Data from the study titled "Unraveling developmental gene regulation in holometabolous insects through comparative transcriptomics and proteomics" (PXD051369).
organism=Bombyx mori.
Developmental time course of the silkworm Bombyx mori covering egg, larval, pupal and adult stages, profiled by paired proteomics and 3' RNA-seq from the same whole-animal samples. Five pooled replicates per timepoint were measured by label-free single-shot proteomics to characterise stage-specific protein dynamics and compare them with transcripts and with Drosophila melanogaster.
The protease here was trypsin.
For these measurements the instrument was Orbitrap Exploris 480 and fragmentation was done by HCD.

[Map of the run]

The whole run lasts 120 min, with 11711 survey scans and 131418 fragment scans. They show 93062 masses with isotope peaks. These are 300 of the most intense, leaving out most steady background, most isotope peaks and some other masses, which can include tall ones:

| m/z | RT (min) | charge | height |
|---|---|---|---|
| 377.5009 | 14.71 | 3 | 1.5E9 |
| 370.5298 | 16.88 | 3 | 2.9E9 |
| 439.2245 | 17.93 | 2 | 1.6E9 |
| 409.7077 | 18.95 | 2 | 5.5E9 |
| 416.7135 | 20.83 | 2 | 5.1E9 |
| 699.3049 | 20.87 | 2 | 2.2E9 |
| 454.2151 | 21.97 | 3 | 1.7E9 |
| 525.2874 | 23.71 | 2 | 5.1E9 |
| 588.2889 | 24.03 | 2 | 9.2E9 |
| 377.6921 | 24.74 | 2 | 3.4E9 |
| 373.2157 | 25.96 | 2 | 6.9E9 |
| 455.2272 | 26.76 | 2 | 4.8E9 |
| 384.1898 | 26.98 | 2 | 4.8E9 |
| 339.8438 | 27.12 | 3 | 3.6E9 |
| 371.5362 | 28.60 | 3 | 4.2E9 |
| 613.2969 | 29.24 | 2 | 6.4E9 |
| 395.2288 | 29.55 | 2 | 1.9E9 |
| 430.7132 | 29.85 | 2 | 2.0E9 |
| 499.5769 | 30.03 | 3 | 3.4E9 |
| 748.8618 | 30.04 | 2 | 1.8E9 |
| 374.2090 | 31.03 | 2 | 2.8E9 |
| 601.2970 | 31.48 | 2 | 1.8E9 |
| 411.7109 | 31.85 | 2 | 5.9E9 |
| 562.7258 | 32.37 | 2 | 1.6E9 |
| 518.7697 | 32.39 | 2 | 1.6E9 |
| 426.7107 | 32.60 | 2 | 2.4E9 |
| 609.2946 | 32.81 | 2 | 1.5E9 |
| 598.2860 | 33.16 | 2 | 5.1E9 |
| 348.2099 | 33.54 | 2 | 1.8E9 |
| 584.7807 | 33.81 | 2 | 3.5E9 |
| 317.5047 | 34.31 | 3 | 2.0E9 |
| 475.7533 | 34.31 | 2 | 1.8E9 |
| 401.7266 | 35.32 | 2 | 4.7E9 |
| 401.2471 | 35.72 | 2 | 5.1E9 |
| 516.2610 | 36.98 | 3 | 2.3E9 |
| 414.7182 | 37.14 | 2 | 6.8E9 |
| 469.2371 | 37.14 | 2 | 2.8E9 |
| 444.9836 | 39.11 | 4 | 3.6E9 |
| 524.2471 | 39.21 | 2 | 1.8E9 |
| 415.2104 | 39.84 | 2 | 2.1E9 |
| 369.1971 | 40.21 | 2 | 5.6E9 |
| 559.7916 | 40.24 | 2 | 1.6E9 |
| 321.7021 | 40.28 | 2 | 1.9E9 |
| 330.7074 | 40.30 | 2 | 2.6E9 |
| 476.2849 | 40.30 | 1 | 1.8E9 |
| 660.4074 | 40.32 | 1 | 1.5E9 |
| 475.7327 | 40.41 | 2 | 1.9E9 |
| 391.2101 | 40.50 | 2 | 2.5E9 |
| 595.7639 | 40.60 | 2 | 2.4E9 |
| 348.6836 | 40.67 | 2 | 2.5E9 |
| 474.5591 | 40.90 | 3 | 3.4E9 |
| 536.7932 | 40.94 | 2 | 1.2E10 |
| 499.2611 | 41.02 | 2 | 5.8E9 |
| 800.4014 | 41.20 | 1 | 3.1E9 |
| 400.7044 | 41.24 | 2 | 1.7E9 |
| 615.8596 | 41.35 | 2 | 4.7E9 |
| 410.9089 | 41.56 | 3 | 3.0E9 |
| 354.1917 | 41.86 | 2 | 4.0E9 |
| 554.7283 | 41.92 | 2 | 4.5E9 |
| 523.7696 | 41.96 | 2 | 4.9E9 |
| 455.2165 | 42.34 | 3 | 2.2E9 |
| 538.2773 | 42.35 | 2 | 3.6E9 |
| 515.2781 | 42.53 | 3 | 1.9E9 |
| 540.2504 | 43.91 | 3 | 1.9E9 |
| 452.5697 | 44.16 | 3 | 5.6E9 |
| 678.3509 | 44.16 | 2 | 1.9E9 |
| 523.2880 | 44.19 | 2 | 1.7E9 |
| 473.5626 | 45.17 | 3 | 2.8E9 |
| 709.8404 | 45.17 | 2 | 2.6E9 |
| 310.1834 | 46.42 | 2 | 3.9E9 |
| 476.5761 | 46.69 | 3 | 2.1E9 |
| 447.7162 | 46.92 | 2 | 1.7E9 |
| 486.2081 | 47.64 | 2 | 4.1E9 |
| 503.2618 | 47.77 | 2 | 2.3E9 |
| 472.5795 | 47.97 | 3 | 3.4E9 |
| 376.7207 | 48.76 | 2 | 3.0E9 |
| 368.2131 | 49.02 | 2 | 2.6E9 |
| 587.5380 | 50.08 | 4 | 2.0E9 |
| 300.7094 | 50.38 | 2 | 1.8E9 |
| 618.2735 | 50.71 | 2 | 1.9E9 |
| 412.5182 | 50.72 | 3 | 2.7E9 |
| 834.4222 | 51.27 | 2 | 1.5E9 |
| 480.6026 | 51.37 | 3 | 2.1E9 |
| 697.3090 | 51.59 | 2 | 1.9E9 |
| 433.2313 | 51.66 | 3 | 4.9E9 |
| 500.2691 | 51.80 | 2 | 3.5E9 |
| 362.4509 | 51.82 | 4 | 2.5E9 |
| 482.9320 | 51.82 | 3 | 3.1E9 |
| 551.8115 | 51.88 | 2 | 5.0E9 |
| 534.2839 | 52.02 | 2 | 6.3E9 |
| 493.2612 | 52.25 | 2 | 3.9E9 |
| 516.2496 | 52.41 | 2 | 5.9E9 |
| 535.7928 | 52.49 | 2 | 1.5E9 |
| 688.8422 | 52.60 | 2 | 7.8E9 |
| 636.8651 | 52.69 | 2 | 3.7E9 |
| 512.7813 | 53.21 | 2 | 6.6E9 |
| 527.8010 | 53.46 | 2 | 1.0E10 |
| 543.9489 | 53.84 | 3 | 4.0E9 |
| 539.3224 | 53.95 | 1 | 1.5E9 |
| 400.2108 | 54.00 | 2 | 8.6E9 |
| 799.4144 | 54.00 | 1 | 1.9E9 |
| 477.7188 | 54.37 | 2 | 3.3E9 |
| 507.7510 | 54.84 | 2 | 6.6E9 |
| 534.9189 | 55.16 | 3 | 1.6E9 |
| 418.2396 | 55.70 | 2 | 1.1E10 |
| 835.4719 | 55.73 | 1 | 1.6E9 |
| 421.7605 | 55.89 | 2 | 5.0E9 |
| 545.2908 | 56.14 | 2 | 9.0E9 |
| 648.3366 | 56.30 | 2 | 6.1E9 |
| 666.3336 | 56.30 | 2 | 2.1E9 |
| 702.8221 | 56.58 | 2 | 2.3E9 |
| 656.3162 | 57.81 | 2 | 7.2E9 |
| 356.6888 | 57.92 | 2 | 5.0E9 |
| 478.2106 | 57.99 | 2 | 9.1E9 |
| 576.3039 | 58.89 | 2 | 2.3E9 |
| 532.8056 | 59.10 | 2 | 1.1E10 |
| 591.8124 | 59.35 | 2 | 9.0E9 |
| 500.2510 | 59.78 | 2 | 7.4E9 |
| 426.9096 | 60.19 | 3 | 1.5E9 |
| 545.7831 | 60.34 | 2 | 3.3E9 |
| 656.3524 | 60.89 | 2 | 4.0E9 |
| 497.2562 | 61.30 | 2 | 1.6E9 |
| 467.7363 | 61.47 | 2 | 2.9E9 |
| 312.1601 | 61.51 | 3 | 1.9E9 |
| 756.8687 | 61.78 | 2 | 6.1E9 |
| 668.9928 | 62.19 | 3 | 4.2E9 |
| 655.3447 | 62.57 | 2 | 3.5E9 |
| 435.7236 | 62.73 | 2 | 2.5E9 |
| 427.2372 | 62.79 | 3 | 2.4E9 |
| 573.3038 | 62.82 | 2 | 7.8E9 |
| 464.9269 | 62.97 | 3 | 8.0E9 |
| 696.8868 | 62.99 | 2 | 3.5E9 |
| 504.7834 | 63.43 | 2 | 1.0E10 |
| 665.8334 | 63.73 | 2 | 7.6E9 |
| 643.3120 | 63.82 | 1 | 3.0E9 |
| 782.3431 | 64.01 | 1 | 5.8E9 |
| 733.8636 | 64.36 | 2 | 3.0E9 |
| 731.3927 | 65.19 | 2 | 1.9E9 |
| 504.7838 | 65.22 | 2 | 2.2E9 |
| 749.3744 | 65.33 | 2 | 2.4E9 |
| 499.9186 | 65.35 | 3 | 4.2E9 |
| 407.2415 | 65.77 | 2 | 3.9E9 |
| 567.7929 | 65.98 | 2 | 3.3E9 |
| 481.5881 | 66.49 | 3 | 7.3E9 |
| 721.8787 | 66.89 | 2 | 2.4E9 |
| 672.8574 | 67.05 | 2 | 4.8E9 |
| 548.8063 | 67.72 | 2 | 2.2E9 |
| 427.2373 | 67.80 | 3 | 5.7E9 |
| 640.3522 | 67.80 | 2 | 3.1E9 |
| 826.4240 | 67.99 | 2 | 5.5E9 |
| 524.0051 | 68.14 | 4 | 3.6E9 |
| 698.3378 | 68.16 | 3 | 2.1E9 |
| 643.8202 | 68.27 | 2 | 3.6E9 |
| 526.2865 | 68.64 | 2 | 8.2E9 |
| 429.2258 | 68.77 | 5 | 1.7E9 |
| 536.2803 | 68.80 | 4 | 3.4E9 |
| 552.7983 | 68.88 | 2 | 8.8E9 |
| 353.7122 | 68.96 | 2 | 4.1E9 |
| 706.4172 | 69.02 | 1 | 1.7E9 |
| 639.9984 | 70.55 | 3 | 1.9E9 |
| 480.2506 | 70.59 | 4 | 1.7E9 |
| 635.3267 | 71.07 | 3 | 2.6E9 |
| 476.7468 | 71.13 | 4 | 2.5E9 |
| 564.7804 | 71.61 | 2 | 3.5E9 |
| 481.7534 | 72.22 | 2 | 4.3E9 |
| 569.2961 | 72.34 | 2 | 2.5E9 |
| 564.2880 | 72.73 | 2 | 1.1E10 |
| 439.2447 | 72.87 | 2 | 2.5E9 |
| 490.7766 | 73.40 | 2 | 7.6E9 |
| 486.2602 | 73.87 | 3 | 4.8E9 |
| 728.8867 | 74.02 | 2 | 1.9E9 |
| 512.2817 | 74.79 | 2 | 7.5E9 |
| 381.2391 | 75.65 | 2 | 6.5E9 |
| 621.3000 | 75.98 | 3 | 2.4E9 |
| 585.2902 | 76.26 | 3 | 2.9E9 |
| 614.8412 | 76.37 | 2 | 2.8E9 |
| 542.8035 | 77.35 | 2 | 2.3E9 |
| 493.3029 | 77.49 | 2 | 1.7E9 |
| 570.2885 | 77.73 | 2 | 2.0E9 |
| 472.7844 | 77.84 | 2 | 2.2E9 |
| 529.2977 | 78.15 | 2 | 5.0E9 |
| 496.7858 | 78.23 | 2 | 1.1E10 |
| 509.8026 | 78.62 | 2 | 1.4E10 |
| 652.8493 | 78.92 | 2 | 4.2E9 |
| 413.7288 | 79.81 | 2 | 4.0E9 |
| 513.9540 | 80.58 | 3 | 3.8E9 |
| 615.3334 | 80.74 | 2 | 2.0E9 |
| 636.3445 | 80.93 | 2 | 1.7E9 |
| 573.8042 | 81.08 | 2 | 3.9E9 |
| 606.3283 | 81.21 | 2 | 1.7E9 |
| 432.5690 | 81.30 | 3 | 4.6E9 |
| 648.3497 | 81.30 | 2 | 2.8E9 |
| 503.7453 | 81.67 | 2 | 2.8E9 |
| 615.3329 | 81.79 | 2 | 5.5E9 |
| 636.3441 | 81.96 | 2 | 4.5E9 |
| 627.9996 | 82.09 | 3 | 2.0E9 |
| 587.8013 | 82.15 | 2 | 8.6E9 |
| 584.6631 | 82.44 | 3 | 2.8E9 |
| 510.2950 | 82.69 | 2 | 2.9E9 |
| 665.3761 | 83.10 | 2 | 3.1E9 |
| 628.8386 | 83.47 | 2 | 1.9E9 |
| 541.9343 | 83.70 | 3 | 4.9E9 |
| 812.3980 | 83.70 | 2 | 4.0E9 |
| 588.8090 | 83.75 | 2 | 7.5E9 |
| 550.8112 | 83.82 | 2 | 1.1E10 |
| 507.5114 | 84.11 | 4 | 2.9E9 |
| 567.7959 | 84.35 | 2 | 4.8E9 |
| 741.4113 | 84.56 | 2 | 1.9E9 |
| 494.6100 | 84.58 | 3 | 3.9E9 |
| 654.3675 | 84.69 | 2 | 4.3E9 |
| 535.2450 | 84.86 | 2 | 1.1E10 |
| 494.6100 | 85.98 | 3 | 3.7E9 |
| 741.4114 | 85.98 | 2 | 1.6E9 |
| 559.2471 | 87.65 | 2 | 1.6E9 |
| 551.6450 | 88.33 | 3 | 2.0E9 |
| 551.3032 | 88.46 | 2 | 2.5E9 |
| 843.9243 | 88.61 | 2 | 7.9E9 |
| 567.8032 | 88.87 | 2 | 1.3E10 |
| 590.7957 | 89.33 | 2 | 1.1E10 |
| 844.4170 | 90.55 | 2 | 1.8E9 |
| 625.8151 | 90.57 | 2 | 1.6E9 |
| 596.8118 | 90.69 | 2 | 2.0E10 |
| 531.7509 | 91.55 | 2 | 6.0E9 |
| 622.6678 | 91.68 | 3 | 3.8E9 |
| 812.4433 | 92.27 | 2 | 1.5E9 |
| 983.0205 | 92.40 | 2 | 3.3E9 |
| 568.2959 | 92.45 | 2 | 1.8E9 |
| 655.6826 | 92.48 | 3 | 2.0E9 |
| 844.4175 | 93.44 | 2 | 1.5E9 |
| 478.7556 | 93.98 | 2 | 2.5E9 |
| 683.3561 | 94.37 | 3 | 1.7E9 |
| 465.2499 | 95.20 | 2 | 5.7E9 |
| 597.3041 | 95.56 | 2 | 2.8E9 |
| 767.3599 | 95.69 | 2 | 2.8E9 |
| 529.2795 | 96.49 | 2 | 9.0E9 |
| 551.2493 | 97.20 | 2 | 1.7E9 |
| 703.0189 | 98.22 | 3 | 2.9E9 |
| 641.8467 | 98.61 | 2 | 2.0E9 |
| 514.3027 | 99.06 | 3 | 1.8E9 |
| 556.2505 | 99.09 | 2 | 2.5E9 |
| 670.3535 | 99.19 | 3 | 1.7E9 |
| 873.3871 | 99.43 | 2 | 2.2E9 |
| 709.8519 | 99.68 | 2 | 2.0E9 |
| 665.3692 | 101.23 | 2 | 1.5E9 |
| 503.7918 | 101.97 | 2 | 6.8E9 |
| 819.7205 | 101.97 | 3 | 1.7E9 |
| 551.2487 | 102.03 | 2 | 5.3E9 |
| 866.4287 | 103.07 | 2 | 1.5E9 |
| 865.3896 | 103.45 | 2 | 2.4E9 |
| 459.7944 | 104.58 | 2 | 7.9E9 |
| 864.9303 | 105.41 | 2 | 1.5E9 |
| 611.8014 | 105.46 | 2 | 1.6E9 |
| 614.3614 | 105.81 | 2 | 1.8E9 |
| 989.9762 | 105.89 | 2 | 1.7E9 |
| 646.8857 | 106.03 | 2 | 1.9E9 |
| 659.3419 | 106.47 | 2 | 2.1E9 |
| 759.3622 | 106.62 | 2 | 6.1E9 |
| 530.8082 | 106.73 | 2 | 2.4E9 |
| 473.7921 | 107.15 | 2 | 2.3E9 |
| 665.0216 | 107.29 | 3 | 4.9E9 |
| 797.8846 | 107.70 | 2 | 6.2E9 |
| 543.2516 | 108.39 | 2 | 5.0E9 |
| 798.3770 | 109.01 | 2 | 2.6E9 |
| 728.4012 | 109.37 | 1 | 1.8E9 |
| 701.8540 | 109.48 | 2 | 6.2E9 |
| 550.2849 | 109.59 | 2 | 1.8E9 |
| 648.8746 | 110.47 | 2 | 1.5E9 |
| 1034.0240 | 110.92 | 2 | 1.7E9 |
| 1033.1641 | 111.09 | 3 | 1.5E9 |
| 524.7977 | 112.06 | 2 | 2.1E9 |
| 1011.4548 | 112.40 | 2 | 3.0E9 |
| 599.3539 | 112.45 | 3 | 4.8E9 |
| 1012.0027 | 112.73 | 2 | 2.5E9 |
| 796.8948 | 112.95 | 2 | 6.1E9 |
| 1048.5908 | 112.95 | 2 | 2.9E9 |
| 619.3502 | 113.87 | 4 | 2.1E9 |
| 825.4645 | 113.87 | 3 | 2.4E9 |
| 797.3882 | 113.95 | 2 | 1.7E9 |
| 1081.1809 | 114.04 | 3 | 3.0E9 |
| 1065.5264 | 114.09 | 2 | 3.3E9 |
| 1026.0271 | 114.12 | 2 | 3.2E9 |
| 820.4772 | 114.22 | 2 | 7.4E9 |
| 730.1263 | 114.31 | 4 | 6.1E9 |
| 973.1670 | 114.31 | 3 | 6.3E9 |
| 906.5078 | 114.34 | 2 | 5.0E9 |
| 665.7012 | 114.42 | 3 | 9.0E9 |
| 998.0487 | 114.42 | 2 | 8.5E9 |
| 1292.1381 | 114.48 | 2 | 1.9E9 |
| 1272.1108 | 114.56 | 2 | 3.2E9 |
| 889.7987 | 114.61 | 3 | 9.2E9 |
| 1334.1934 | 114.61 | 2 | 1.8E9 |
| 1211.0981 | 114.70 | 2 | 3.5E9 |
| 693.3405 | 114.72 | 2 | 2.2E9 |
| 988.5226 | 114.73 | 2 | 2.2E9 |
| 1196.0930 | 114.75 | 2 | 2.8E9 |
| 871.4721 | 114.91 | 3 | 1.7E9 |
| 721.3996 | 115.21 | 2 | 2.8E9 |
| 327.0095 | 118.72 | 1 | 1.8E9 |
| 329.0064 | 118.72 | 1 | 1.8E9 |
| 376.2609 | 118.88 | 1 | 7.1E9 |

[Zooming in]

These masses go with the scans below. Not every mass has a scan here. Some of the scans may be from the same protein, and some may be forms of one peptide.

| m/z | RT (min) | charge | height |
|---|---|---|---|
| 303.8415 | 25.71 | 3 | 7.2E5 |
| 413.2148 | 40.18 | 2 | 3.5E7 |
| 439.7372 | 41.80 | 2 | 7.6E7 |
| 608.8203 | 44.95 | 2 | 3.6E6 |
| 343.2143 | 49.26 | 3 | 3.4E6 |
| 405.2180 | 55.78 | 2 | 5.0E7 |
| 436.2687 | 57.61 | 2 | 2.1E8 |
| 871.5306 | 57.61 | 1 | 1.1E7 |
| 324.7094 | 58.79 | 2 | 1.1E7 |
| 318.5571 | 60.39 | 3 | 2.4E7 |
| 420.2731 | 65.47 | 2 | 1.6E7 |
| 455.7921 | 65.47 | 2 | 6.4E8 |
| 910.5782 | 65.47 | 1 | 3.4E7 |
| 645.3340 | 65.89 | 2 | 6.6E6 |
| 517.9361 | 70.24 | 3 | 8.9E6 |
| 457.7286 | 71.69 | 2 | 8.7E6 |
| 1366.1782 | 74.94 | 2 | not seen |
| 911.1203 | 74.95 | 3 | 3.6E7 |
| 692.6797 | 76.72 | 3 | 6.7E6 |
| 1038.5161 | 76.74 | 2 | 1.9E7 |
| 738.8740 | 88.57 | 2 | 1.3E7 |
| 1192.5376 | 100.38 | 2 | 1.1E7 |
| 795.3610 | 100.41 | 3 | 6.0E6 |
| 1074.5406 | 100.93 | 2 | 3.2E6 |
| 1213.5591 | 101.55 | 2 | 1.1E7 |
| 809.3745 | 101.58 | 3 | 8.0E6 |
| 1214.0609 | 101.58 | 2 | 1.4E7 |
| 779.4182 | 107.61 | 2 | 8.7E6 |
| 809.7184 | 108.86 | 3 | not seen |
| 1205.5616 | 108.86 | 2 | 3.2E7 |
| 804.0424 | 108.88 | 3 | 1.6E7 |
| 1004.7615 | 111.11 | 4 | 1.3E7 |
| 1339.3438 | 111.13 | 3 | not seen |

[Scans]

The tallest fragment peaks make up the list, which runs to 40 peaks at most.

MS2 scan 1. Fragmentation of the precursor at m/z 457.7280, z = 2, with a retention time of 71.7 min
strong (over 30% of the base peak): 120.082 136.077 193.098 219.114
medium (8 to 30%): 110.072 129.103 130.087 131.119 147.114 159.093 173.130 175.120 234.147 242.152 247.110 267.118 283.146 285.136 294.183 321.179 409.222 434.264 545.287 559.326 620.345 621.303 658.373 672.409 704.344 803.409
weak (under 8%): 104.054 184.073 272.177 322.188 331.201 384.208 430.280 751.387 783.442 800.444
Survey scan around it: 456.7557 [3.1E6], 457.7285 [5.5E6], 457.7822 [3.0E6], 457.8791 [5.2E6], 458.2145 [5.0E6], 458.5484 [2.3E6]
Annotation: 104.054 immonium M, 129.103 y1-H2O, 130.087 y1-NH3, 136.077 immonium Y, 147.114 y1, 159.093 immonium W, 234.147 y2, 267.118 a2, 321.179 y3, 434.264 y4, 620.345 y5, 751.387 y6
Leading candidate: YMWLSSK
Match confidence: very high, 99%

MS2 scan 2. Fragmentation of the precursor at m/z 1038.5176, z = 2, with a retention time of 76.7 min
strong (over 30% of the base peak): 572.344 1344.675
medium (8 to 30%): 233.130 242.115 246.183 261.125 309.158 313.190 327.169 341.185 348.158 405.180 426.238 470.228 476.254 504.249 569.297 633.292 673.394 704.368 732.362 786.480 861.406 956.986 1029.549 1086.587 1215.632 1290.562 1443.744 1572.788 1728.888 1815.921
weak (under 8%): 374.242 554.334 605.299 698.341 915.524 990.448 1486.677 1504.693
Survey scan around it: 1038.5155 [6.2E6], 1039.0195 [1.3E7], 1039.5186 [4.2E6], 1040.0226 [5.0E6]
Annotation: 233.130 a2, 242.115 int(PSG), 246.183 y2, 261.125 b2, 309.158 int(PTQ-H2O), 327.169 int(PTQ), 341.185 int(PSGV), 348.158 b3, 374.242 y3, 405.180 b4, 426.238 int(PTQV), 470.228 int(PSGVE), 476.254 a5, 504.249 b5, 554.334 y5-H2O, 569.297 int(PSGVEV), 572.344 y5, 605.299 a6, 633.292 b6, 673.394 y6, 704.368 a7, 732.362 b7, 786.480 y7, 861.406 b8, 915.524 y8, 956.986 y18++, 990.448 b9, 1086.587 y10, 1215.632 y11, 1290.562 b12, 1344.675 y12, 1443.744 y13, 1486.677 b14-H2O, 1504.693 b14, 1572.788 y14, 1728.888 y16, 1815.921 y17
Leading candidate: YPSGVEVEEGNELTPTQVK
Match confidence: very high, 99%

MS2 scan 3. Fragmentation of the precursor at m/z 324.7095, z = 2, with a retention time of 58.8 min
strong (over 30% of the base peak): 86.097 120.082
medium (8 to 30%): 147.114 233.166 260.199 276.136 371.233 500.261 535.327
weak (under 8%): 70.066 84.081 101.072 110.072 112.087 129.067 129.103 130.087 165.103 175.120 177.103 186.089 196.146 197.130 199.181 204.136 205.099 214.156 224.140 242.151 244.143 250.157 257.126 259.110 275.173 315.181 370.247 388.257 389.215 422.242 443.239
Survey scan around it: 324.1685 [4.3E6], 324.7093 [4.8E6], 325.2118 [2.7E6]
Annotation: no ion series assigned
Leading candidate: unknown

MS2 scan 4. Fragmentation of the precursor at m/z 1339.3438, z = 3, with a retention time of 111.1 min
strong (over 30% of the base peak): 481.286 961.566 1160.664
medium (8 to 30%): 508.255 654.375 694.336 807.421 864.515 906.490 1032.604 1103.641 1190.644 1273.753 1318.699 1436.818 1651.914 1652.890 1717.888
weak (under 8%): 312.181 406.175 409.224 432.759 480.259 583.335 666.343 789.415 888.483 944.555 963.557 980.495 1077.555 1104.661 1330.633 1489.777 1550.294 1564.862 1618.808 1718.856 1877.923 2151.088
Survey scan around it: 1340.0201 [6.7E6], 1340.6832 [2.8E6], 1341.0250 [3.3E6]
Annotation: 312.181 y2, 409.224 int(TGLH), 432.759 y8++, 480.259 a4, 481.286 y9++, 508.255 b4, 583.335 y5, 654.375 y6, 666.343 a5, 694.336 b5, 789.415 b6-H2O, 807.421 b6, 864.515 y8, 888.483 b7-H2O, 906.490 b7, 961.566 y9, 1032.604 y10, 1077.555 b9, 1103.641 y11, 1160.664 y12, 1190.644 b10, 1273.753 y13, 1318.699 b11, 1436.818 y14, 1489.777 b13, 1564.862 y15, 1618.808 b14, 1651.914 y16, 1717.888 b15, 1877.923 b16
Leading candidate: ELQHWLVGNIQGNEVC[Carbamidomethyl]SGETLSQYLGAAPPIATGLHR
Match confidence: very high, 99%

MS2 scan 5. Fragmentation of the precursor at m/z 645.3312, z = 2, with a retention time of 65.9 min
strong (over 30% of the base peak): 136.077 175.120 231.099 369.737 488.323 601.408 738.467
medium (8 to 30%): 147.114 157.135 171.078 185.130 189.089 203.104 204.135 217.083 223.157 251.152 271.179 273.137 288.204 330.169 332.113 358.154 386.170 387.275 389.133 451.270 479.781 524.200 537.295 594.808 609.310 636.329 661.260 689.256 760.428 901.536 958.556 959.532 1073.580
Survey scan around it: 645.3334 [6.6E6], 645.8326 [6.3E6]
Annotation: 175.120 y1, 271.179 y2-NH3, 288.204 y2, 387.275 y3, 488.323 y4, 601.408 y5, 636.329 precursor-H2O++, 689.256 b6
Leading candidate: [Acetyl]-MSENQGLTVIR
Match confidence: low, 55%

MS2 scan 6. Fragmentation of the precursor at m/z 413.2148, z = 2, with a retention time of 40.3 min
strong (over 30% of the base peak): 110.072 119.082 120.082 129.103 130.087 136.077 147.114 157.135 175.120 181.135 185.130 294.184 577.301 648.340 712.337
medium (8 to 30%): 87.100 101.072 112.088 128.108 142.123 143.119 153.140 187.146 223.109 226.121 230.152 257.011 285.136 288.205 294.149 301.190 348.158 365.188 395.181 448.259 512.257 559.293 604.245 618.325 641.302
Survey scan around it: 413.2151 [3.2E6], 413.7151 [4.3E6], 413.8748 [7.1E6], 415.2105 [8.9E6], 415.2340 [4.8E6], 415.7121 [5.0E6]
Annotation: 120.082 immonium F, 129.103 y1-H2O, 130.087 y1-NH3, 147.114 y1, 157.135 a2, 185.130 b2, 230.152 y2-CH4SO, 294.149 y2, 301.190 y3-CH4SO, 348.158 y3-NH3, 365.188 y3, 448.259 y4-CH4SO, 512.257 y4, 577.301 y5-CH4SO, 641.302 y5, 648.340 y6-CH4SO, 712.337 y6
Leading candidate: IAEFAM[Oxidation]K
Match confidence: very high, 99%

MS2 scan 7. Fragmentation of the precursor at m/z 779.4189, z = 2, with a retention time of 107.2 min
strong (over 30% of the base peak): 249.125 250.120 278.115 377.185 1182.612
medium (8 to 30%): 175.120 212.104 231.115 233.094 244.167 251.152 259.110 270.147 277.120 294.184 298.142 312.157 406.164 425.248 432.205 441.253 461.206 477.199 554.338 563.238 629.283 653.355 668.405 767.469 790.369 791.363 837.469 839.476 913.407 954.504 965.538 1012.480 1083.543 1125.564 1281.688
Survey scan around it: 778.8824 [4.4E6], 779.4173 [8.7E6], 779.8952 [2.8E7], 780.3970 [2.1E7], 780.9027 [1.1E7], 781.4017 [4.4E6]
Annotation: 244.167 y2, 249.125 a2, 259.110 b2-H2O, 277.120 b2, 312.157 int(VPD), 406.164 b3, 477.199 b4, 668.405 y6, 767.469 y7, 791.363 b7
Leading candidate: [Acetyl]-SFEASQVVPDVIPK
Match confidence: low, 40%

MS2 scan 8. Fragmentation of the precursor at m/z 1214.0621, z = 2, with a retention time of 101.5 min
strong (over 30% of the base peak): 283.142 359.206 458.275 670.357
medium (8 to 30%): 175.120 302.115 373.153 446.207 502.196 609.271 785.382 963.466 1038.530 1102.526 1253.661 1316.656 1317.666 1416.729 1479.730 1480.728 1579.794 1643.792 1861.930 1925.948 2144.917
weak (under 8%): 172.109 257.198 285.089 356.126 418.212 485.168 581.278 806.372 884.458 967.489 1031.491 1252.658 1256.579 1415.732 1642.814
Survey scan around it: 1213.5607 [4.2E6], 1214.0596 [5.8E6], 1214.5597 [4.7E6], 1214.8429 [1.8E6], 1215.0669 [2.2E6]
Annotation: 175.120 y1, 283.142 int(PGQ), 302.115 b2, 359.206 y3, 373.153 b3, 446.207 int(PGQY), 458.275 y4, 502.196 b4, 609.271 int(PGQYY), 670.357 y6, 785.382 y7, 884.458 y8, 967.489 y9-CH4SO, 1031.491 y9, 1038.530 y10-CH4SO, 1102.526 y10, 1252.658 y12-CH4SO, 1253.661 y12-CH4SO 13C, 1316.656 y12, 1317.666 y12 13C, 1415.732 y13-CH4SO, 1416.729 y13-CH4SO 13C, 1479.730 y13, 1480.728 y13 13C
Leading candidate: WDAEPGQYYTLAM[Oxidation]VDPDVPSR picked at isotope +1
Match confidence: high, 95%

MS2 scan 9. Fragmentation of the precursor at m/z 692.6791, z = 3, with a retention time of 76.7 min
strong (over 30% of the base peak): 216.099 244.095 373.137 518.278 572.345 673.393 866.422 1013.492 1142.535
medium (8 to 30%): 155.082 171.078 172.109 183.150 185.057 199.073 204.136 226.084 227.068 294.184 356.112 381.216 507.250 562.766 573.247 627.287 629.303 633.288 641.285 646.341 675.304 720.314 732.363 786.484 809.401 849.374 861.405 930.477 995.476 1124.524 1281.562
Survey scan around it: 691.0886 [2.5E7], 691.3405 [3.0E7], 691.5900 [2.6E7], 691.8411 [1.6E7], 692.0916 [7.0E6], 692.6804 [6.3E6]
The same neutral mass as scan 2, in a different charge state and at about the same time. The peaks in common include scan 2's b6, b7, b8, y5, y6 and y7.
Annotation: 572.345 y5, 633.288 b6, 673.393 y6, 732.363 b7, 786.484 y7, 861.405 b8
Leading candidate: YPSGVEVEEGNELTPTQVK
Match confidence: high, 90%

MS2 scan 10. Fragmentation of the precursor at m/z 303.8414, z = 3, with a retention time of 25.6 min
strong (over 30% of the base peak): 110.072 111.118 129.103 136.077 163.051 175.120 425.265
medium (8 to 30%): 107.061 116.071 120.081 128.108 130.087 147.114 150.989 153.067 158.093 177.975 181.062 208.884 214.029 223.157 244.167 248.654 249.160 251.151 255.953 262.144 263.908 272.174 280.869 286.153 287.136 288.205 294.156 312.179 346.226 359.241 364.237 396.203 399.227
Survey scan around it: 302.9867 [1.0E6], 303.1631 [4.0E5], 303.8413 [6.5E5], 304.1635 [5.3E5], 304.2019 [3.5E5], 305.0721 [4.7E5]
Annotation: 110.072 immonium H, 136.077 immonium Y, 158.093 y1-NH3, 175.120 y1, 223.157 a2, 248.654 y4++, 251.151 b2, 288.205 y2, 359.241 y3, 396.203 b3-H2O
Leading candidate: HLYHAIR
Match confidence: very high, 99%

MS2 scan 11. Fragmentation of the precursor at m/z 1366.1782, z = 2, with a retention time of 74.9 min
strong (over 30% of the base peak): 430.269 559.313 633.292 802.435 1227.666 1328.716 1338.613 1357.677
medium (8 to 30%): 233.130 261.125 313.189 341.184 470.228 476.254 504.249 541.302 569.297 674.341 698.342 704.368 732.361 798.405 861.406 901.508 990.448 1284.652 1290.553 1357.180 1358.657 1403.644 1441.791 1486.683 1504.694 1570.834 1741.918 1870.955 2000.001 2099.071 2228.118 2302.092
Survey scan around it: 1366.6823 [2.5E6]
Compared with scan 2, this peptide measures about 655.32 Da heavier. The peaks in common include scan 2's b2, b5, b6, b7, b8, b9, b12 and b14. Shifted by that mass: that scan's y2 to 901.508 (y8 here), y5 to 1227.666 (y11 here), y6 to 1328.716 (y12 here), y7 to 1441.791 (y13 here), y8 to 1570.834 (y14 here).
Annotation: 233.130 a2, 261.125 b2, 341.184 int(PSGV), 430.269 y4, 470.228 int(KDEP), 476.254 a5, 504.249 b5, 541.302 y5-H2O, 559.313 y5, 569.297 int(PSGVEV), 633.292 b6, 674.341 y6, 704.368 a7, 732.361 b7, 802.435 y7, 861.406 b8, 901.508 y8, 990.448 b9, 1227.666 y11, 1284.652 y24++, 1290.553 b12, 1328.716 y12, 1357.180 precursor-H2O++, 1357.677 precursor-NH3++, 1403.644 b13, 1441.791 y13, 1486.683 b14-H2O, 1504.694 b14, 1570.834 y14, 1741.918 y16, 1870.955 y17, 2000.001 y18, 2099.071 y19, 2228.118 y20, 2302.092 b21
Leading candidate: YPSGVEVEEGNELTPTQVKDEPSVK
Match confidence: very high, 99%

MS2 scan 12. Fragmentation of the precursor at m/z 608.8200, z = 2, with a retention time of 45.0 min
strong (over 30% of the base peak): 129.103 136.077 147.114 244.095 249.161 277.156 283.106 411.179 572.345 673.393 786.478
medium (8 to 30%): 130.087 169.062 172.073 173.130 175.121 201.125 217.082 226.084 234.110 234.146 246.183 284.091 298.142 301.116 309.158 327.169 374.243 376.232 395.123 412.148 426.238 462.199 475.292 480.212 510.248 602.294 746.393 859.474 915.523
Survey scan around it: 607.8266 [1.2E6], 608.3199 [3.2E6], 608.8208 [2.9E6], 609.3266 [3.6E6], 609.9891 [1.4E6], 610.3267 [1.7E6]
Annotation: 129.103 y1-H2O, 130.087 y1-NH3, 147.114 y1, 169.062 b2-H2O, 172.073 int(GN), 226.084 int(NE-H2O), 244.095 int(NE), 246.183 y2, 283.106 b3-H2O, 284.091 b3-NH3, 301.116 b3, 309.158 int(PTQ-H2O), 327.169 int(PTQ), 374.243 y3, 412.148 b4-H2O, 426.238 int(PTQV), 475.292 y4, 572.345 y5, 673.393 y6, 786.478 y7, 915.523 y8
Leading candidate: EGNELTPTQVK picked at isotope +1
Match confidence: very high, 99%

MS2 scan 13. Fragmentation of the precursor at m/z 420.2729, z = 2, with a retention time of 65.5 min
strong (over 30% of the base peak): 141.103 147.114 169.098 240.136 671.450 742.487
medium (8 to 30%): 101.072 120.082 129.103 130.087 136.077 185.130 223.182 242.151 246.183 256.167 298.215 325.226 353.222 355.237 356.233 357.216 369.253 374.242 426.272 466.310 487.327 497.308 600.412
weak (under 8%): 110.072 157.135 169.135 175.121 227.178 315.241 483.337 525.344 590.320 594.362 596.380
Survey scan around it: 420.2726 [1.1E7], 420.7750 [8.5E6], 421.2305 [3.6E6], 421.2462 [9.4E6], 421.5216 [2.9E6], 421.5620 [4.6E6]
Annotation: 101.072 immonium Q, 129.103 y1-H2O, 130.087 y1-NH3, 141.103 a2, 147.114 y1, 157.135 int(AL-CO), 169.098 b2, 185.130 int(AL), 227.178 int(LL), 240.136 b3, 242.151 int(LQ), 246.183 y2, 256.167 int(AAL), 298.215 int(ALL), 325.226 a4, 353.222 b4, 355.237 int(LLQ), 356.233 y3-H2O, 357.216 y3-NH3, 369.253 int(AALL), 374.242 y3, 426.272 int(ALLQ), 466.310 b5, 487.327 y4, 594.362 b6, 600.412 y5, 671.450 y6, 742.487 y7
Leading candidate: PAALLQVK
Match confidence: very high, 99%

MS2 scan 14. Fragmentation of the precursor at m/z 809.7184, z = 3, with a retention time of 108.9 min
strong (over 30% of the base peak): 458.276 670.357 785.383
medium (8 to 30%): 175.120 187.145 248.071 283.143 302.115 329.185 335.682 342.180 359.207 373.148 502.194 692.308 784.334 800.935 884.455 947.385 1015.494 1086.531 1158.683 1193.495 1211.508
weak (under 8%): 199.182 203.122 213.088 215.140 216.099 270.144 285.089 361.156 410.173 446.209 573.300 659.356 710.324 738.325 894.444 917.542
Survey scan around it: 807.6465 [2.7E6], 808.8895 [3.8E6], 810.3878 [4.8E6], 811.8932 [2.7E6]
Annotation: 175.120 y1, 187.145 int(TL-CO), 213.088 int(DP), 215.140 int(TL), 302.115 b2, 335.682 y6++, 342.180 y3-NH3, 359.207 y3, 458.276 y4, 502.194 b4, 573.300 y5, 670.357 y6, 785.383 y7, 884.455 y8, 1015.494 y9, 1086.531 y10
Leading candidate: WDAEP[Oxidation]GQYYTLAMVDPDVPSR picked at isotope +1
Match confidence: low, 60%
Alternative assignments: WDAEPGQYYTLAM[Oxidation]VDPDVPSR picked at isotope +1, very low, 30%

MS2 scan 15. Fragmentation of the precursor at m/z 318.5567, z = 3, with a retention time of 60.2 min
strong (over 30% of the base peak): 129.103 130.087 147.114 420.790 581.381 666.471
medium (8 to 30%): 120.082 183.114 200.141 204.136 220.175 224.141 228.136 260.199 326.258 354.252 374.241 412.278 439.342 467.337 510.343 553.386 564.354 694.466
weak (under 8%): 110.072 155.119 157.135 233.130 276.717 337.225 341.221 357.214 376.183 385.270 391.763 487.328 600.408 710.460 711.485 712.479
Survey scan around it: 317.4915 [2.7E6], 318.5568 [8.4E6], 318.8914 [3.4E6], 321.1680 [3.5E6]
Annotation: 129.103 y1-H2O, 130.087 y1-NH3, 147.114 y1, 155.119 b1, 260.199 y2, 341.221 int(QVI), 391.763 y7-NH3++, 439.342 a4, 467.337 b4, 487.328 y4, 666.471 a6, 694.466 b6
Leading candidate: [Delta:H(2)C(2)]-KLKAQVIK
Match confidence: low, 40%

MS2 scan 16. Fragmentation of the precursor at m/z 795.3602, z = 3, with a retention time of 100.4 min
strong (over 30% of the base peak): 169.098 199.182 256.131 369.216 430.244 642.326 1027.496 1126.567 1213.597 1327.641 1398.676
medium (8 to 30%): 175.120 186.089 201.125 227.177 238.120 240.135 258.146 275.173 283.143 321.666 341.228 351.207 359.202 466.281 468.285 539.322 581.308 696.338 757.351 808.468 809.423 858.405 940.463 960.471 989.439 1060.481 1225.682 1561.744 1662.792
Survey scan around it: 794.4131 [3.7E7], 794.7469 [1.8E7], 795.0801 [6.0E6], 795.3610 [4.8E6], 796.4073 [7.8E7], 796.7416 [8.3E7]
Annotation: 175.120 y1, 238.120 int(APS-H2O), 256.131 int(APS), 283.143 int(PGQ), 321.666 y6++, 359.202 y3, 430.244 y4, 642.326 y6, 757.351 y7, 858.405 y8, 989.439 y9, 1060.481 y10
Leading candidate: WDAEPGQYYTLAMTDPDAPSR
Match confidence: high, 90%

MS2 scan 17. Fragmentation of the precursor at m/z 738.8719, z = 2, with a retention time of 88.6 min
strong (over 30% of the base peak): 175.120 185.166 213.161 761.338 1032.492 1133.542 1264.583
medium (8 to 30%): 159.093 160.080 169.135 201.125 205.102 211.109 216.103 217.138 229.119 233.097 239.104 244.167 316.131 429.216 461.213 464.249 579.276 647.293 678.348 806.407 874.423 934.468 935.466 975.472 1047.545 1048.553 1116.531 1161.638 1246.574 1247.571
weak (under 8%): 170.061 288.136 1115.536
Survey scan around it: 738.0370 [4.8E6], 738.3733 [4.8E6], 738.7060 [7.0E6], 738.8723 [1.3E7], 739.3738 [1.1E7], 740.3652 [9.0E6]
Annotation: 159.093 immonium W, 175.120 y1, 185.166 a2, 205.102 int(MT-CO), 213.161 b2, 233.097 int(MT), 461.213 y4, 647.293 y5, 761.338 y6, 874.423 y7, 975.472 y8, 1032.492 y9, 1115.536 y10-H2O, 1116.531 y10-H2O 13C, 1133.542 y10, 1246.574 y11-H2O, 1247.571 y11-H2O 13C, 1264.583 y11
Leading candidate: VLMTGTLNWGNDR
Match confidence: very high, 99%

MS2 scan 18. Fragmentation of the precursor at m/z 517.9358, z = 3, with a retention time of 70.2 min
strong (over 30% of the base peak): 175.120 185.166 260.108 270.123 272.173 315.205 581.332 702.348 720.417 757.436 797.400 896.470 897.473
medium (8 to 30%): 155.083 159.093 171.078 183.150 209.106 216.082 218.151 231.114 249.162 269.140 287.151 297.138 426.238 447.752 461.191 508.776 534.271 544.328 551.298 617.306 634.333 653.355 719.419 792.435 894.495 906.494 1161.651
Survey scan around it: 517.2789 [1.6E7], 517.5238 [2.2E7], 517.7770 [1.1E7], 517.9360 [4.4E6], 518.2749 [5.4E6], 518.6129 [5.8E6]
Annotation: 175.120 y1, 260.108 b2, 447.752 y8++, 544.328 y5, 581.332 y11++, 757.436 y7, 894.495 y8, 1161.651 y11
Leading candidate: VC[Carbamidomethyl]MPGIHNVAIQGR
Match confidence: high, 90%

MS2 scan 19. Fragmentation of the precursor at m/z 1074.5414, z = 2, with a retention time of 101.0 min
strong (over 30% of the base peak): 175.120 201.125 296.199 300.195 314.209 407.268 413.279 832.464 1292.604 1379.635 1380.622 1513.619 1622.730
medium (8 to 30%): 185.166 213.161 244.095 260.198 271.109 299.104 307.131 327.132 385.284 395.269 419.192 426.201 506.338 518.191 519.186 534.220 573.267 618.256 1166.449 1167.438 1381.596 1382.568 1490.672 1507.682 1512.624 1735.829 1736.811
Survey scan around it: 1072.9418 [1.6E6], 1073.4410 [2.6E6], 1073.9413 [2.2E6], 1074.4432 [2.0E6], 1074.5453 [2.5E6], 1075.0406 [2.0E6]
Annotation: 185.166 int(IV-CO), 201.125 b2, 213.161 int(IV), 244.095 int(DQ), 260.198 y2, 296.199 b3-H2O, 300.195 int(SIV), 314.209 b3, 327.132 int(PND), 385.284 a4, 395.269 b4-H2O, 407.268 y3, 413.279 b4, 426.201 int(PNDV), 506.338 y4, 573.267 int(PNDVF), 832.464 y7, 1292.604 y11, 1379.635 y12, 1490.672 y13-NH3, 1622.730 y14
Leading candidate: ISIVIDQSGC[Carbamidomethyl]NEPNDVFIK
Match confidence: very high, 99%

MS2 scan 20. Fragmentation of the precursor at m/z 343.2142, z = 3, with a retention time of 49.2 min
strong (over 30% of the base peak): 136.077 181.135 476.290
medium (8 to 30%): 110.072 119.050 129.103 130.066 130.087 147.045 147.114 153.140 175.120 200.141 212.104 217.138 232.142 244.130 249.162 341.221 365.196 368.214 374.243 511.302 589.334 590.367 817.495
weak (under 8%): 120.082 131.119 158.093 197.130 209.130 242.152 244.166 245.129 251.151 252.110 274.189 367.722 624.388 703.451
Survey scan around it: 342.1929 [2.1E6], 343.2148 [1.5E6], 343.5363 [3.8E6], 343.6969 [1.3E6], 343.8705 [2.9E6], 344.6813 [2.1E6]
Annotation: 158.093 y1-NH3, 175.120 y1, 590.367 y5, 703.451 y6, 817.495 y7
Leading candidate: LPNISTVKR
Match confidence: high, 90%

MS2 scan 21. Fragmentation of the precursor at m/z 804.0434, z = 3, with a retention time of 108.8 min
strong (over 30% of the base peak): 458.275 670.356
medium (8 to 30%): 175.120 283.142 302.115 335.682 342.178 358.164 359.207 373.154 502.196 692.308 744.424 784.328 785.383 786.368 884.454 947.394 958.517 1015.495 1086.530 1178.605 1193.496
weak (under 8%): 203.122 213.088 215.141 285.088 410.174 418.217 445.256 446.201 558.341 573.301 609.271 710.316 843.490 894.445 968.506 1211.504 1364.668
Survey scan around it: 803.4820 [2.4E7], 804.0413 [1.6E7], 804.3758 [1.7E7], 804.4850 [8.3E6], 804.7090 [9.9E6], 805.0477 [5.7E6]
Annotation: 175.120 y1, 213.088 int(DP), 215.141 int(TL), 283.142 int(PGQ), 302.115 b2, 335.682 y6++, 342.178 y3-NH3, 359.207 y3, 373.154 b3, 458.275 y4, 502.196 b4, 573.301 y5, 609.271 int(PGQYY), 670.356 y6, 710.316 int(PGQYYT), 784.328 b7, 785.383 y7, 884.454 y8, 947.394 b8, 1015.495 y9, 1086.530 y10, 1193.496 b10-H2O, 1211.504 b10
Leading candidate: WDAEPGQYYTLAMVDPDVPSR
Match confidence: very high, 99%

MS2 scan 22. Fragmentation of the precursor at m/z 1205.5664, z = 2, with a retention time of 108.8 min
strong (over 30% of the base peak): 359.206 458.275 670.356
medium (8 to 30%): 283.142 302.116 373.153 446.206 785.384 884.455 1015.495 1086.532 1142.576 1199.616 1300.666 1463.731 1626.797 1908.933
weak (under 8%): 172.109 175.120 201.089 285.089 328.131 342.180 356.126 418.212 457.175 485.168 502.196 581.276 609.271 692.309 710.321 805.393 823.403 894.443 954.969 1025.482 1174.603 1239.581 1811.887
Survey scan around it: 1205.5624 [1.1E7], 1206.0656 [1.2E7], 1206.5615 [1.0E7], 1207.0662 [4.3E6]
The same neutral mass as scan 21, in a different charge state and at about the same time. The peaks in common include scan 21's y1, y3, y4, y6, y7, y8, y9 and y10.
Annotation: 175.120 y1, 201.089 int(AE), 283.142 int(PGQ), 302.116 b2, 342.180 y3-NH3, 359.206 y3, 373.153 b3, 446.206 int(PGQY), 458.275 y4, 502.196 b4, 609.271 int(PGQYY), 670.356 y6, 710.321 int(PGQYYT), 785.384 y7, 805.393 y14-NH3++, 884.455 y8, 954.969 y17++, 1015.495 y9, 1086.532 y10, 1199.616 y11, 1300.666 y12, 1463.731 y13, 1626.797 y14, 1811.887 y16, 1908.933 y17
Leading candidate: WDAEPGQYYTLAMVDPDVPSR
Match confidence: very high, 99%

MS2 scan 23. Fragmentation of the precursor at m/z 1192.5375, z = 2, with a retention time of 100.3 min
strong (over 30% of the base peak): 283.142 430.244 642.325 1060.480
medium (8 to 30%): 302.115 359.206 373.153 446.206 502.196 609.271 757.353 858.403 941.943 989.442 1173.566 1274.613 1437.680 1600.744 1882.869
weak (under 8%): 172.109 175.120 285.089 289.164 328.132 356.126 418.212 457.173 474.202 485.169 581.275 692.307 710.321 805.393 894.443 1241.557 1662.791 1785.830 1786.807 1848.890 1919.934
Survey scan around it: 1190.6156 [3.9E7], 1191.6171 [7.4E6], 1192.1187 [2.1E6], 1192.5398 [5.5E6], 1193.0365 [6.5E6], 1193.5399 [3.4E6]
Same neutral mass as scan 16, in a different charge state and at about the same time. Recurring here: scan 16's y1, y3, y4, y6, y7, y8, y9 and y10.
Annotation: 175.120 y1, 283.142 int(PGQ), 302.115 b2, 359.206 y3, 373.153 b3, 430.244 y4, 446.206 int(PGQY), 474.202 a4, 502.196 b4, 609.271 int(PGQYY), 642.325 y6, 710.321 int(PGQYYT), 757.353 y7, 858.403 y8, 941.943 y17++, 989.442 y9, 1060.480 y10, 1173.566 y11, 1274.613 y12, 1437.680 y13, 1600.744 y14, 1785.830 y16, 1882.869 y17
Leading candidate: WDAEPGQYYTLAMTDPDAPSR
Match confidence: very high, 99%

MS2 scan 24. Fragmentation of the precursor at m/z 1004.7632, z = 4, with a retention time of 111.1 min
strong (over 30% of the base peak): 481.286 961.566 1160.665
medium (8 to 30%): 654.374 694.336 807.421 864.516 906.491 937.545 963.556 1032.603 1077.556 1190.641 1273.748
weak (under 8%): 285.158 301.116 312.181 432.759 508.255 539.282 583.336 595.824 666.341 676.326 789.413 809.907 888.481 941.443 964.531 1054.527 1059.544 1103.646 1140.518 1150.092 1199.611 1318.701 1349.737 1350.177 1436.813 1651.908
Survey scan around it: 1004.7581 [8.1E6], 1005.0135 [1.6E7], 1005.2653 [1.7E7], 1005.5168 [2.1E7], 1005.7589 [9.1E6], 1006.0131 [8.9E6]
Same neutral mass as scan 4, at another charge and at about the same time. Recurring here: scan 4's y9, y9++, y10, y11, y12, y13, y14 and y16.
Annotation: 285.158 int(GNI), 301.116 int(GNE), 312.181 y2, 432.759 y8++, 481.286 y9++, 508.255 b4, 539.282 b9++, 583.336 y5, 595.824 b10++, 654.374 y6, 666.341 a5, 676.326 b5-H2O, 694.336 b5, 789.413 b6-H2O, 807.421 b6, 809.907 b14++, 864.516 y8, 888.481 b7-H2O, 906.491 b7, 961.566 y9, 1032.603 y10, 1059.544 b9-H2O, 1077.556 b9, 1103.646 y11, 1150.092 y22++, 1160.665 y12, 1190.641 b10, 1273.748 y13, 1318.701 b11, 1436.813 y14, 1651.908 y16
Leading candidate: ELQHWLVGNIQGNEVC[Carbamidomethyl]SGETLSQYLGAAPPIATGLHR
Match confidence: very high, 99%

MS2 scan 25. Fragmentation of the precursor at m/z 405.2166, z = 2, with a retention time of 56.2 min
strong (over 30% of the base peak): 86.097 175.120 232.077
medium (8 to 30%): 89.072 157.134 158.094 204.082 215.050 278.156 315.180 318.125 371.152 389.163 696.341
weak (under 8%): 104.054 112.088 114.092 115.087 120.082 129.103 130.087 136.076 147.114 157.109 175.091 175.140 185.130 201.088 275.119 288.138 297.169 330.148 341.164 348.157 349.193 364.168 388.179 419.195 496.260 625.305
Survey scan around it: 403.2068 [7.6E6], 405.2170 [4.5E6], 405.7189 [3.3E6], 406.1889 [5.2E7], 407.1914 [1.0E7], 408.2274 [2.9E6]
Against scan 6, the neutral mass is about 16.00 Da lighter. Shared peaks include that scan's b2 and y1. Shifted by that mass: scan 6's y2 to 278.156, y3 to 349.193, y4 to 496.260, y5 to 625.305, y6 to 696.341.
Annotation: 86.097 immonium L/I, 104.054 immonium M, 120.082 immonium F, 129.103 y1-H2O, 130.087 y1-NH3, 147.114 y1, 157.134 a2, 185.130 b2, 278.156 y2, 330.148 int(AEF-H2O), 348.157 int(AEF), 349.193 y3, 419.195 int(AEFA), 496.260 y4, 625.305 y5, 696.341 y6
Leading candidate: IAEFAMK
Match confidence: very high, 99%

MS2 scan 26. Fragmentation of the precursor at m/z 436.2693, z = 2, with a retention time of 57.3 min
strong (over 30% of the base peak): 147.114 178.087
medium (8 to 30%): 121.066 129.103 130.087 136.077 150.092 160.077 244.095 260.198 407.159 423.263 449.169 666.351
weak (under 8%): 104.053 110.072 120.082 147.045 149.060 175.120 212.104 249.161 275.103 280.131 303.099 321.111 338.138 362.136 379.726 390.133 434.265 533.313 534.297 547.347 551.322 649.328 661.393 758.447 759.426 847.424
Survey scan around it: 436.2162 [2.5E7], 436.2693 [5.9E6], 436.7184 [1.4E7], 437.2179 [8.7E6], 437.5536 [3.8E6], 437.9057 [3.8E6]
Relative to scan 20, the neutral mass is about 156.10 Da lighter. Moved by the same mass: that scan's y5 to 434.265 (y4 here), y6 to 547.347 (y5 here), y7 to 661.393 (y6 here).
Annotation: 129.103 y1-H2O, 130.087 y1-NH3, 147.114 y1, 379.726 y7++, 434.265 y4, 547.347 y5, 661.393 y6, 758.447 y7
Leading candidate: LPNISTVK
Match confidence: very high, 99%

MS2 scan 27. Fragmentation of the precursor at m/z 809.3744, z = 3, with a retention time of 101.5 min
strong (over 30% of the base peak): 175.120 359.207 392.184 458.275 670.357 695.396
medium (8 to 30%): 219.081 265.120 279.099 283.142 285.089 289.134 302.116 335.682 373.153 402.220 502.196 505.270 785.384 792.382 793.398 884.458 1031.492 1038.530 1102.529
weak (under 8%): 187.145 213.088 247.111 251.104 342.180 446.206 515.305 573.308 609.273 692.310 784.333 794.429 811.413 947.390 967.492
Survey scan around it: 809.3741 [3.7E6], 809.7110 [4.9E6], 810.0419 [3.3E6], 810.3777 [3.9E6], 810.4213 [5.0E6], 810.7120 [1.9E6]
Against scan 22, this peptide measures about 15.98 Da heavier. Shared peaks include that scan's b3, b4, y1, y3, y4, y6, y7 and y8. Moved by the same mass: that scan's y9 to 1031.492, y10 to 1102.529.
Annotation: 175.120 y1, 213.088 int(DP), 219.081 int(AM[Oxidation]), 247.111 int(M[Oxidation]V), 265.120 int(YT), 283.142 int(PGQ), 302.116 b2, 335.682 y6++, 342.180 y3-NH3, 359.207 y3, 373.153 b3, 446.206 int(PGQY), 458.275 y4, 502.196 b4, 573.308 y5, 609.273 int(PGQYY), 670.357 y6, 784.333 b7, 785.384 y7, 884.458 y8, 947.390 b8, 967.492 y9-CH4SO, 1031.492 y9, 1038.530 y10-CH4SO, 1102.529 y10
Leading candidate: WDAEPGQYYTLAM[Oxidation]VDPDVPSR
Match confidence: very high, 99%

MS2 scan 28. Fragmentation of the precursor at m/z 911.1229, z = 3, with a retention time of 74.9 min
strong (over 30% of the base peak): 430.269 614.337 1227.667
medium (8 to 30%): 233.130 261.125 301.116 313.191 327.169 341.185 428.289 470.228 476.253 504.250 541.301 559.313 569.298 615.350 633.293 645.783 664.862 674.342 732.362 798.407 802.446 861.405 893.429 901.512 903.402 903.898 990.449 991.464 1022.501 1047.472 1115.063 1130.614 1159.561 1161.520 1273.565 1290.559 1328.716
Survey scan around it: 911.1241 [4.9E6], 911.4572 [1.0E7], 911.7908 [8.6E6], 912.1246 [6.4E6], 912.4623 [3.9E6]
Same neutral mass as scan 11, at another charge and at about the same time. The peaks in common include scan 11's b9, b12, y4, y5, y6, y8, y11 and y12.
Annotation: 233.130 a2, 261.125 b2, 301.116 int(EGN), 327.169 int(PTQ), 341.185 int(PSGV), 430.269 y4, 470.228 int(KDEP), 476.253 a5, 504.250 b5, 541.301 y5-H2O, 559.313 y5, 569.298 int(PSGVEV), 614.337 y11++, 633.293 b6, 664.862 y12++, 674.342 y6, 732.362 b7, 861.405 b8, 901.512 y8, 990.449 b9, 1047.472 b10, 1130.614 y10, 1161.520 b11, 1227.667 y11, 1290.559 b12, 1328.716 y12
Leading candidate: YPSGVEVEEGNELTPTQVKDEPSVK
Match confidence: low, 55%
Alternative assignments: PYSGVEVEEGNELTPTQVKDEPSVK, low, 40%

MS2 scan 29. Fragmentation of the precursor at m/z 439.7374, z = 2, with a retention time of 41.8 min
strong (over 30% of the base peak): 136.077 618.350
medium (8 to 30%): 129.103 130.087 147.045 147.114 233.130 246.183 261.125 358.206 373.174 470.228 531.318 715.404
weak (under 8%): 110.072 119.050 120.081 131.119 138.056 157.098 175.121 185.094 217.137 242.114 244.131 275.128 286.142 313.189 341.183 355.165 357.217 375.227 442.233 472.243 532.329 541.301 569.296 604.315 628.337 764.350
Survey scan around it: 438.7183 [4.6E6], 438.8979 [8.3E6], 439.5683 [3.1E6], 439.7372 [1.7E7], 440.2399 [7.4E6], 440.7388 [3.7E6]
Annotation: 129.103 y1-H2O, 130.087 y1-NH3, 136.077 immonium Y, 147.114 y1, 157.098 int(GV), 185.094 int(PS), 233.130 a2, 242.114 int(PSG), 244.131 int(SGV), 246.183 y2, 261.125 b2, 286.142 int(GVE), 341.183 int(PSGV), 357.217 y3-H2O, 358.206 y7++, 373.174 int(SGVE), 375.227 y3, 470.228 int(PSGVE), 531.318 y5, 569.296 int(PSGVEV), 618.350 y6, 715.404 y7
Leading candidate: YPSGVEVK
Match confidence: very high, 99%

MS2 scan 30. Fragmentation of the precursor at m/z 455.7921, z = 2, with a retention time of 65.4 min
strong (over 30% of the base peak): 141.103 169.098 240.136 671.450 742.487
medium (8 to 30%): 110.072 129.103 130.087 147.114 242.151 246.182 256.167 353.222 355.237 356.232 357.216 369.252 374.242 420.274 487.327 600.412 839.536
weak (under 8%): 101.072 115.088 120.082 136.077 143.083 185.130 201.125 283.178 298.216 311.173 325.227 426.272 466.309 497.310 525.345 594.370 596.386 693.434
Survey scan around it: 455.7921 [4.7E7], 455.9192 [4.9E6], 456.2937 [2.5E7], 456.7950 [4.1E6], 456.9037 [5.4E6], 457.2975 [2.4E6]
Compared with scan 13, the neutral mass is about 71.04 Da heavier. The two peak together, so the shorter may have broken off the longer in the ion source. The peaks in common include that scan's y1, y2, y3, y4, y5, y6 and y7. Moved by the same mass: that scan's b2 to 240.136 (b3 here), b3 to 311.173 (b4 here).
Annotation: 101.072 immonium Q, 115.088 int(AA-CO), 129.103 y1-H2O, 130.087 y1-NH3, 141.103 a2, 143.083 int(AA), 147.114 y1, 169.098 b2, 185.130 int(AL), 240.136 b3, 242.151 int(LQ), 246.182 y2, 256.167 int(AAL), 283.178 a4, 298.216 int(ALL), 311.173 b4, 353.222 int(PAAL), 355.237 int(LLQ), 356.232 y3-H2O, 357.216 y3-NH3, 369.252 int(AALL), 374.242 y3, 420.274 y8++, 426.272 int(ALLQ), 487.327 y4, 600.412 y5, 671.450 y6, 742.487 y7, 839.536 y8
Leading candidate: APAALLQVK
Match confidence: very high, 99%

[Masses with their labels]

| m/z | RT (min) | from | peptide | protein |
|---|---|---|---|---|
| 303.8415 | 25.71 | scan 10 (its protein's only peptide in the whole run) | HLYHAIR | Uncharacterized protein (A0A8R2DMS8) (rests on one peptide) |
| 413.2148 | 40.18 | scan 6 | IAEFAM[Oxidation]K | OV-16 antigen (A0A8R2AGK3) |
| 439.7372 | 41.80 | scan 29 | YPSGVEVK | a variant or close relative of OV-16 antigen (A0A8R2AGK3) |
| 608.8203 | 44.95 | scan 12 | EGNELTPTQVK picked at isotope +1 | OV-16 antigen (A0A8R2AGK3) |
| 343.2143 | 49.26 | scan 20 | LPNISTVKR | OV-16 antigen (A0A8R2AGK3) |
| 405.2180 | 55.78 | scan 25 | IAEFAMK | OV-16 antigen (A0A8R2AGK3) |
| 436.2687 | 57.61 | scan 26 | LPNISTVK | OV-16 antigen (A0A8R2AGK3) |
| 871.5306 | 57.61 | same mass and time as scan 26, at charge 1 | LPNISTVK | OV-16 antigen (A0A8R2AGK3) |
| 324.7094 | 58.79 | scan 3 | unlabelled | - |
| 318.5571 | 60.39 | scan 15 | [Delta:H(2)C(2)]-KLKAQVIK (only a guess) | Uncharacterized protein (A0A8R2R6G8), if the peptide is right |
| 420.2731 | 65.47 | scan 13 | PAALLQVK | OV-16 antigen (A0A8R2AGK3) |
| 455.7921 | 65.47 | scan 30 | APAALLQVK | OV-16 antigen (A0A8R2AGK3) |
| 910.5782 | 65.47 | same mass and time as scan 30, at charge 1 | APAALLQVK | OV-16 antigen (A0A8R2AGK3) |
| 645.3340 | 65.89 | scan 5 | [Acetyl]-MSENQGLTVIR (uncertain) | Uncharacterized protein (A0A8R2R6G8), if the peptide is right |
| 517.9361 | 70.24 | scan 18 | VC[Carbamidomethyl]MPGIHNVAIQGR | Mitochondrial cardiolipin hydrolase (A0A8R2ASF6) |
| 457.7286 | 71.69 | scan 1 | YMWLSSK | Mitochondrial cardiolipin hydrolase (A0A8R2ASF6) |
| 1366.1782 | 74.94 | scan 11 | YPSGVEVEEGNELTPTQVKDEPSVK | OV-16 antigen (A0A8R2AGK3) |
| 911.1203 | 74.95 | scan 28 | YPSGVEVEEGNELTPTQVKDEPSVK (uncertain) | OV-16 antigen (A0A8R2AGK3), if the peptide is right |
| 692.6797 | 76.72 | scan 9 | YPSGVEVEEGNELTPTQVK | OV-16 antigen (A0A8R2AGK3) |
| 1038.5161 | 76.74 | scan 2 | YPSGVEVEEGNELTPTQVK | OV-16 antigen (A0A8R2AGK3) |
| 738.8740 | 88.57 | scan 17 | VLMTGTLNWGNDR | Mitochondrial cardiolipin hydrolase (A0A8R2ASF6) |
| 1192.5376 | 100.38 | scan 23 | WDAEPGQYYTLAMTDPDAPSR | a variant or close relative of OV-16 antigen (A0A8R2AGK3) |
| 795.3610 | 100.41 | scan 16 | WDAEPGQYYTLAMTDPDAPSR | a variant or close relative of OV-16 antigen (A0A8R2AGK3) |
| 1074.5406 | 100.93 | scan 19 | ISIVIDQSGC[Carbamidomethyl]NEPNDVFIK | Mitochondrial cardiolipin hydrolase (A0A8R2ASF6) |
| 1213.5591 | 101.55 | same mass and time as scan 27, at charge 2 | WDAEPGQYYTLAM[Oxidation]VDPDVPSR | OV-16 antigen (A0A8R2AGK3) |
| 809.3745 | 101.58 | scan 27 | WDAEPGQYYTLAM[Oxidation]VDPDVPSR | OV-16 antigen (A0A8R2AGK3) |
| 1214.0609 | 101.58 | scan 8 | WDAEPGQYYTLAM[Oxidation]VDPDVPSR picked at isotope +1 | OV-16 antigen (A0A8R2AGK3) |
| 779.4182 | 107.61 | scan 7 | [Acetyl]-SFEASQVVPDVIPK (only a guess) | OV-16 antigen (A0A8R2AGK3), if the peptide is right |
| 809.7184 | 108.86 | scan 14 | WDAEP[Oxidation]GQYYTLAMVDPDVPSR picked at isotope +1 (site uncertain) | OV-16 antigen (A0A8R2AGK3) |
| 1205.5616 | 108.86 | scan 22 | WDAEPGQYYTLAMVDPDVPSR | OV-16 antigen (A0A8R2AGK3) |
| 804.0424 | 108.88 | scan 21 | WDAEPGQYYTLAMVDPDVPSR | OV-16 antigen (A0A8R2AGK3) |
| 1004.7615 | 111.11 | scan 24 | ELQHWLVGNIQGNEVC[Carbamidomethyl]SGETLSQYLGAAPPIATGLHR | OV-16 antigen (A0A8R2AGK3) |
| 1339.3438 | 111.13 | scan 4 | ELQHWLVGNIQGNEVC[Carbamidomethyl]SGETLSQYLGAAPPIATGLHR | OV-16 antigen (A0A8R2AGK3) |

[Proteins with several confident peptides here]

- Scans 1, 17, 18 and 19: 4 peptides of Mitochondrial cardiolipin hydrolase (A0A8R2ASF6). These scans cover residues 67-80, 92-110, 140-152 and 178-184 of its 231 residues.
- Scans 2, 4, 6, 8, 9, 11, 12, 13, 14, 16, 20, 21, 22, 23, 24, 25, 26, 27, 29 and 30: 12 peptides of OV-16 antigen (A0A8R2AGK3) or of its close relatives. Scans 7 and 28 may belong here too.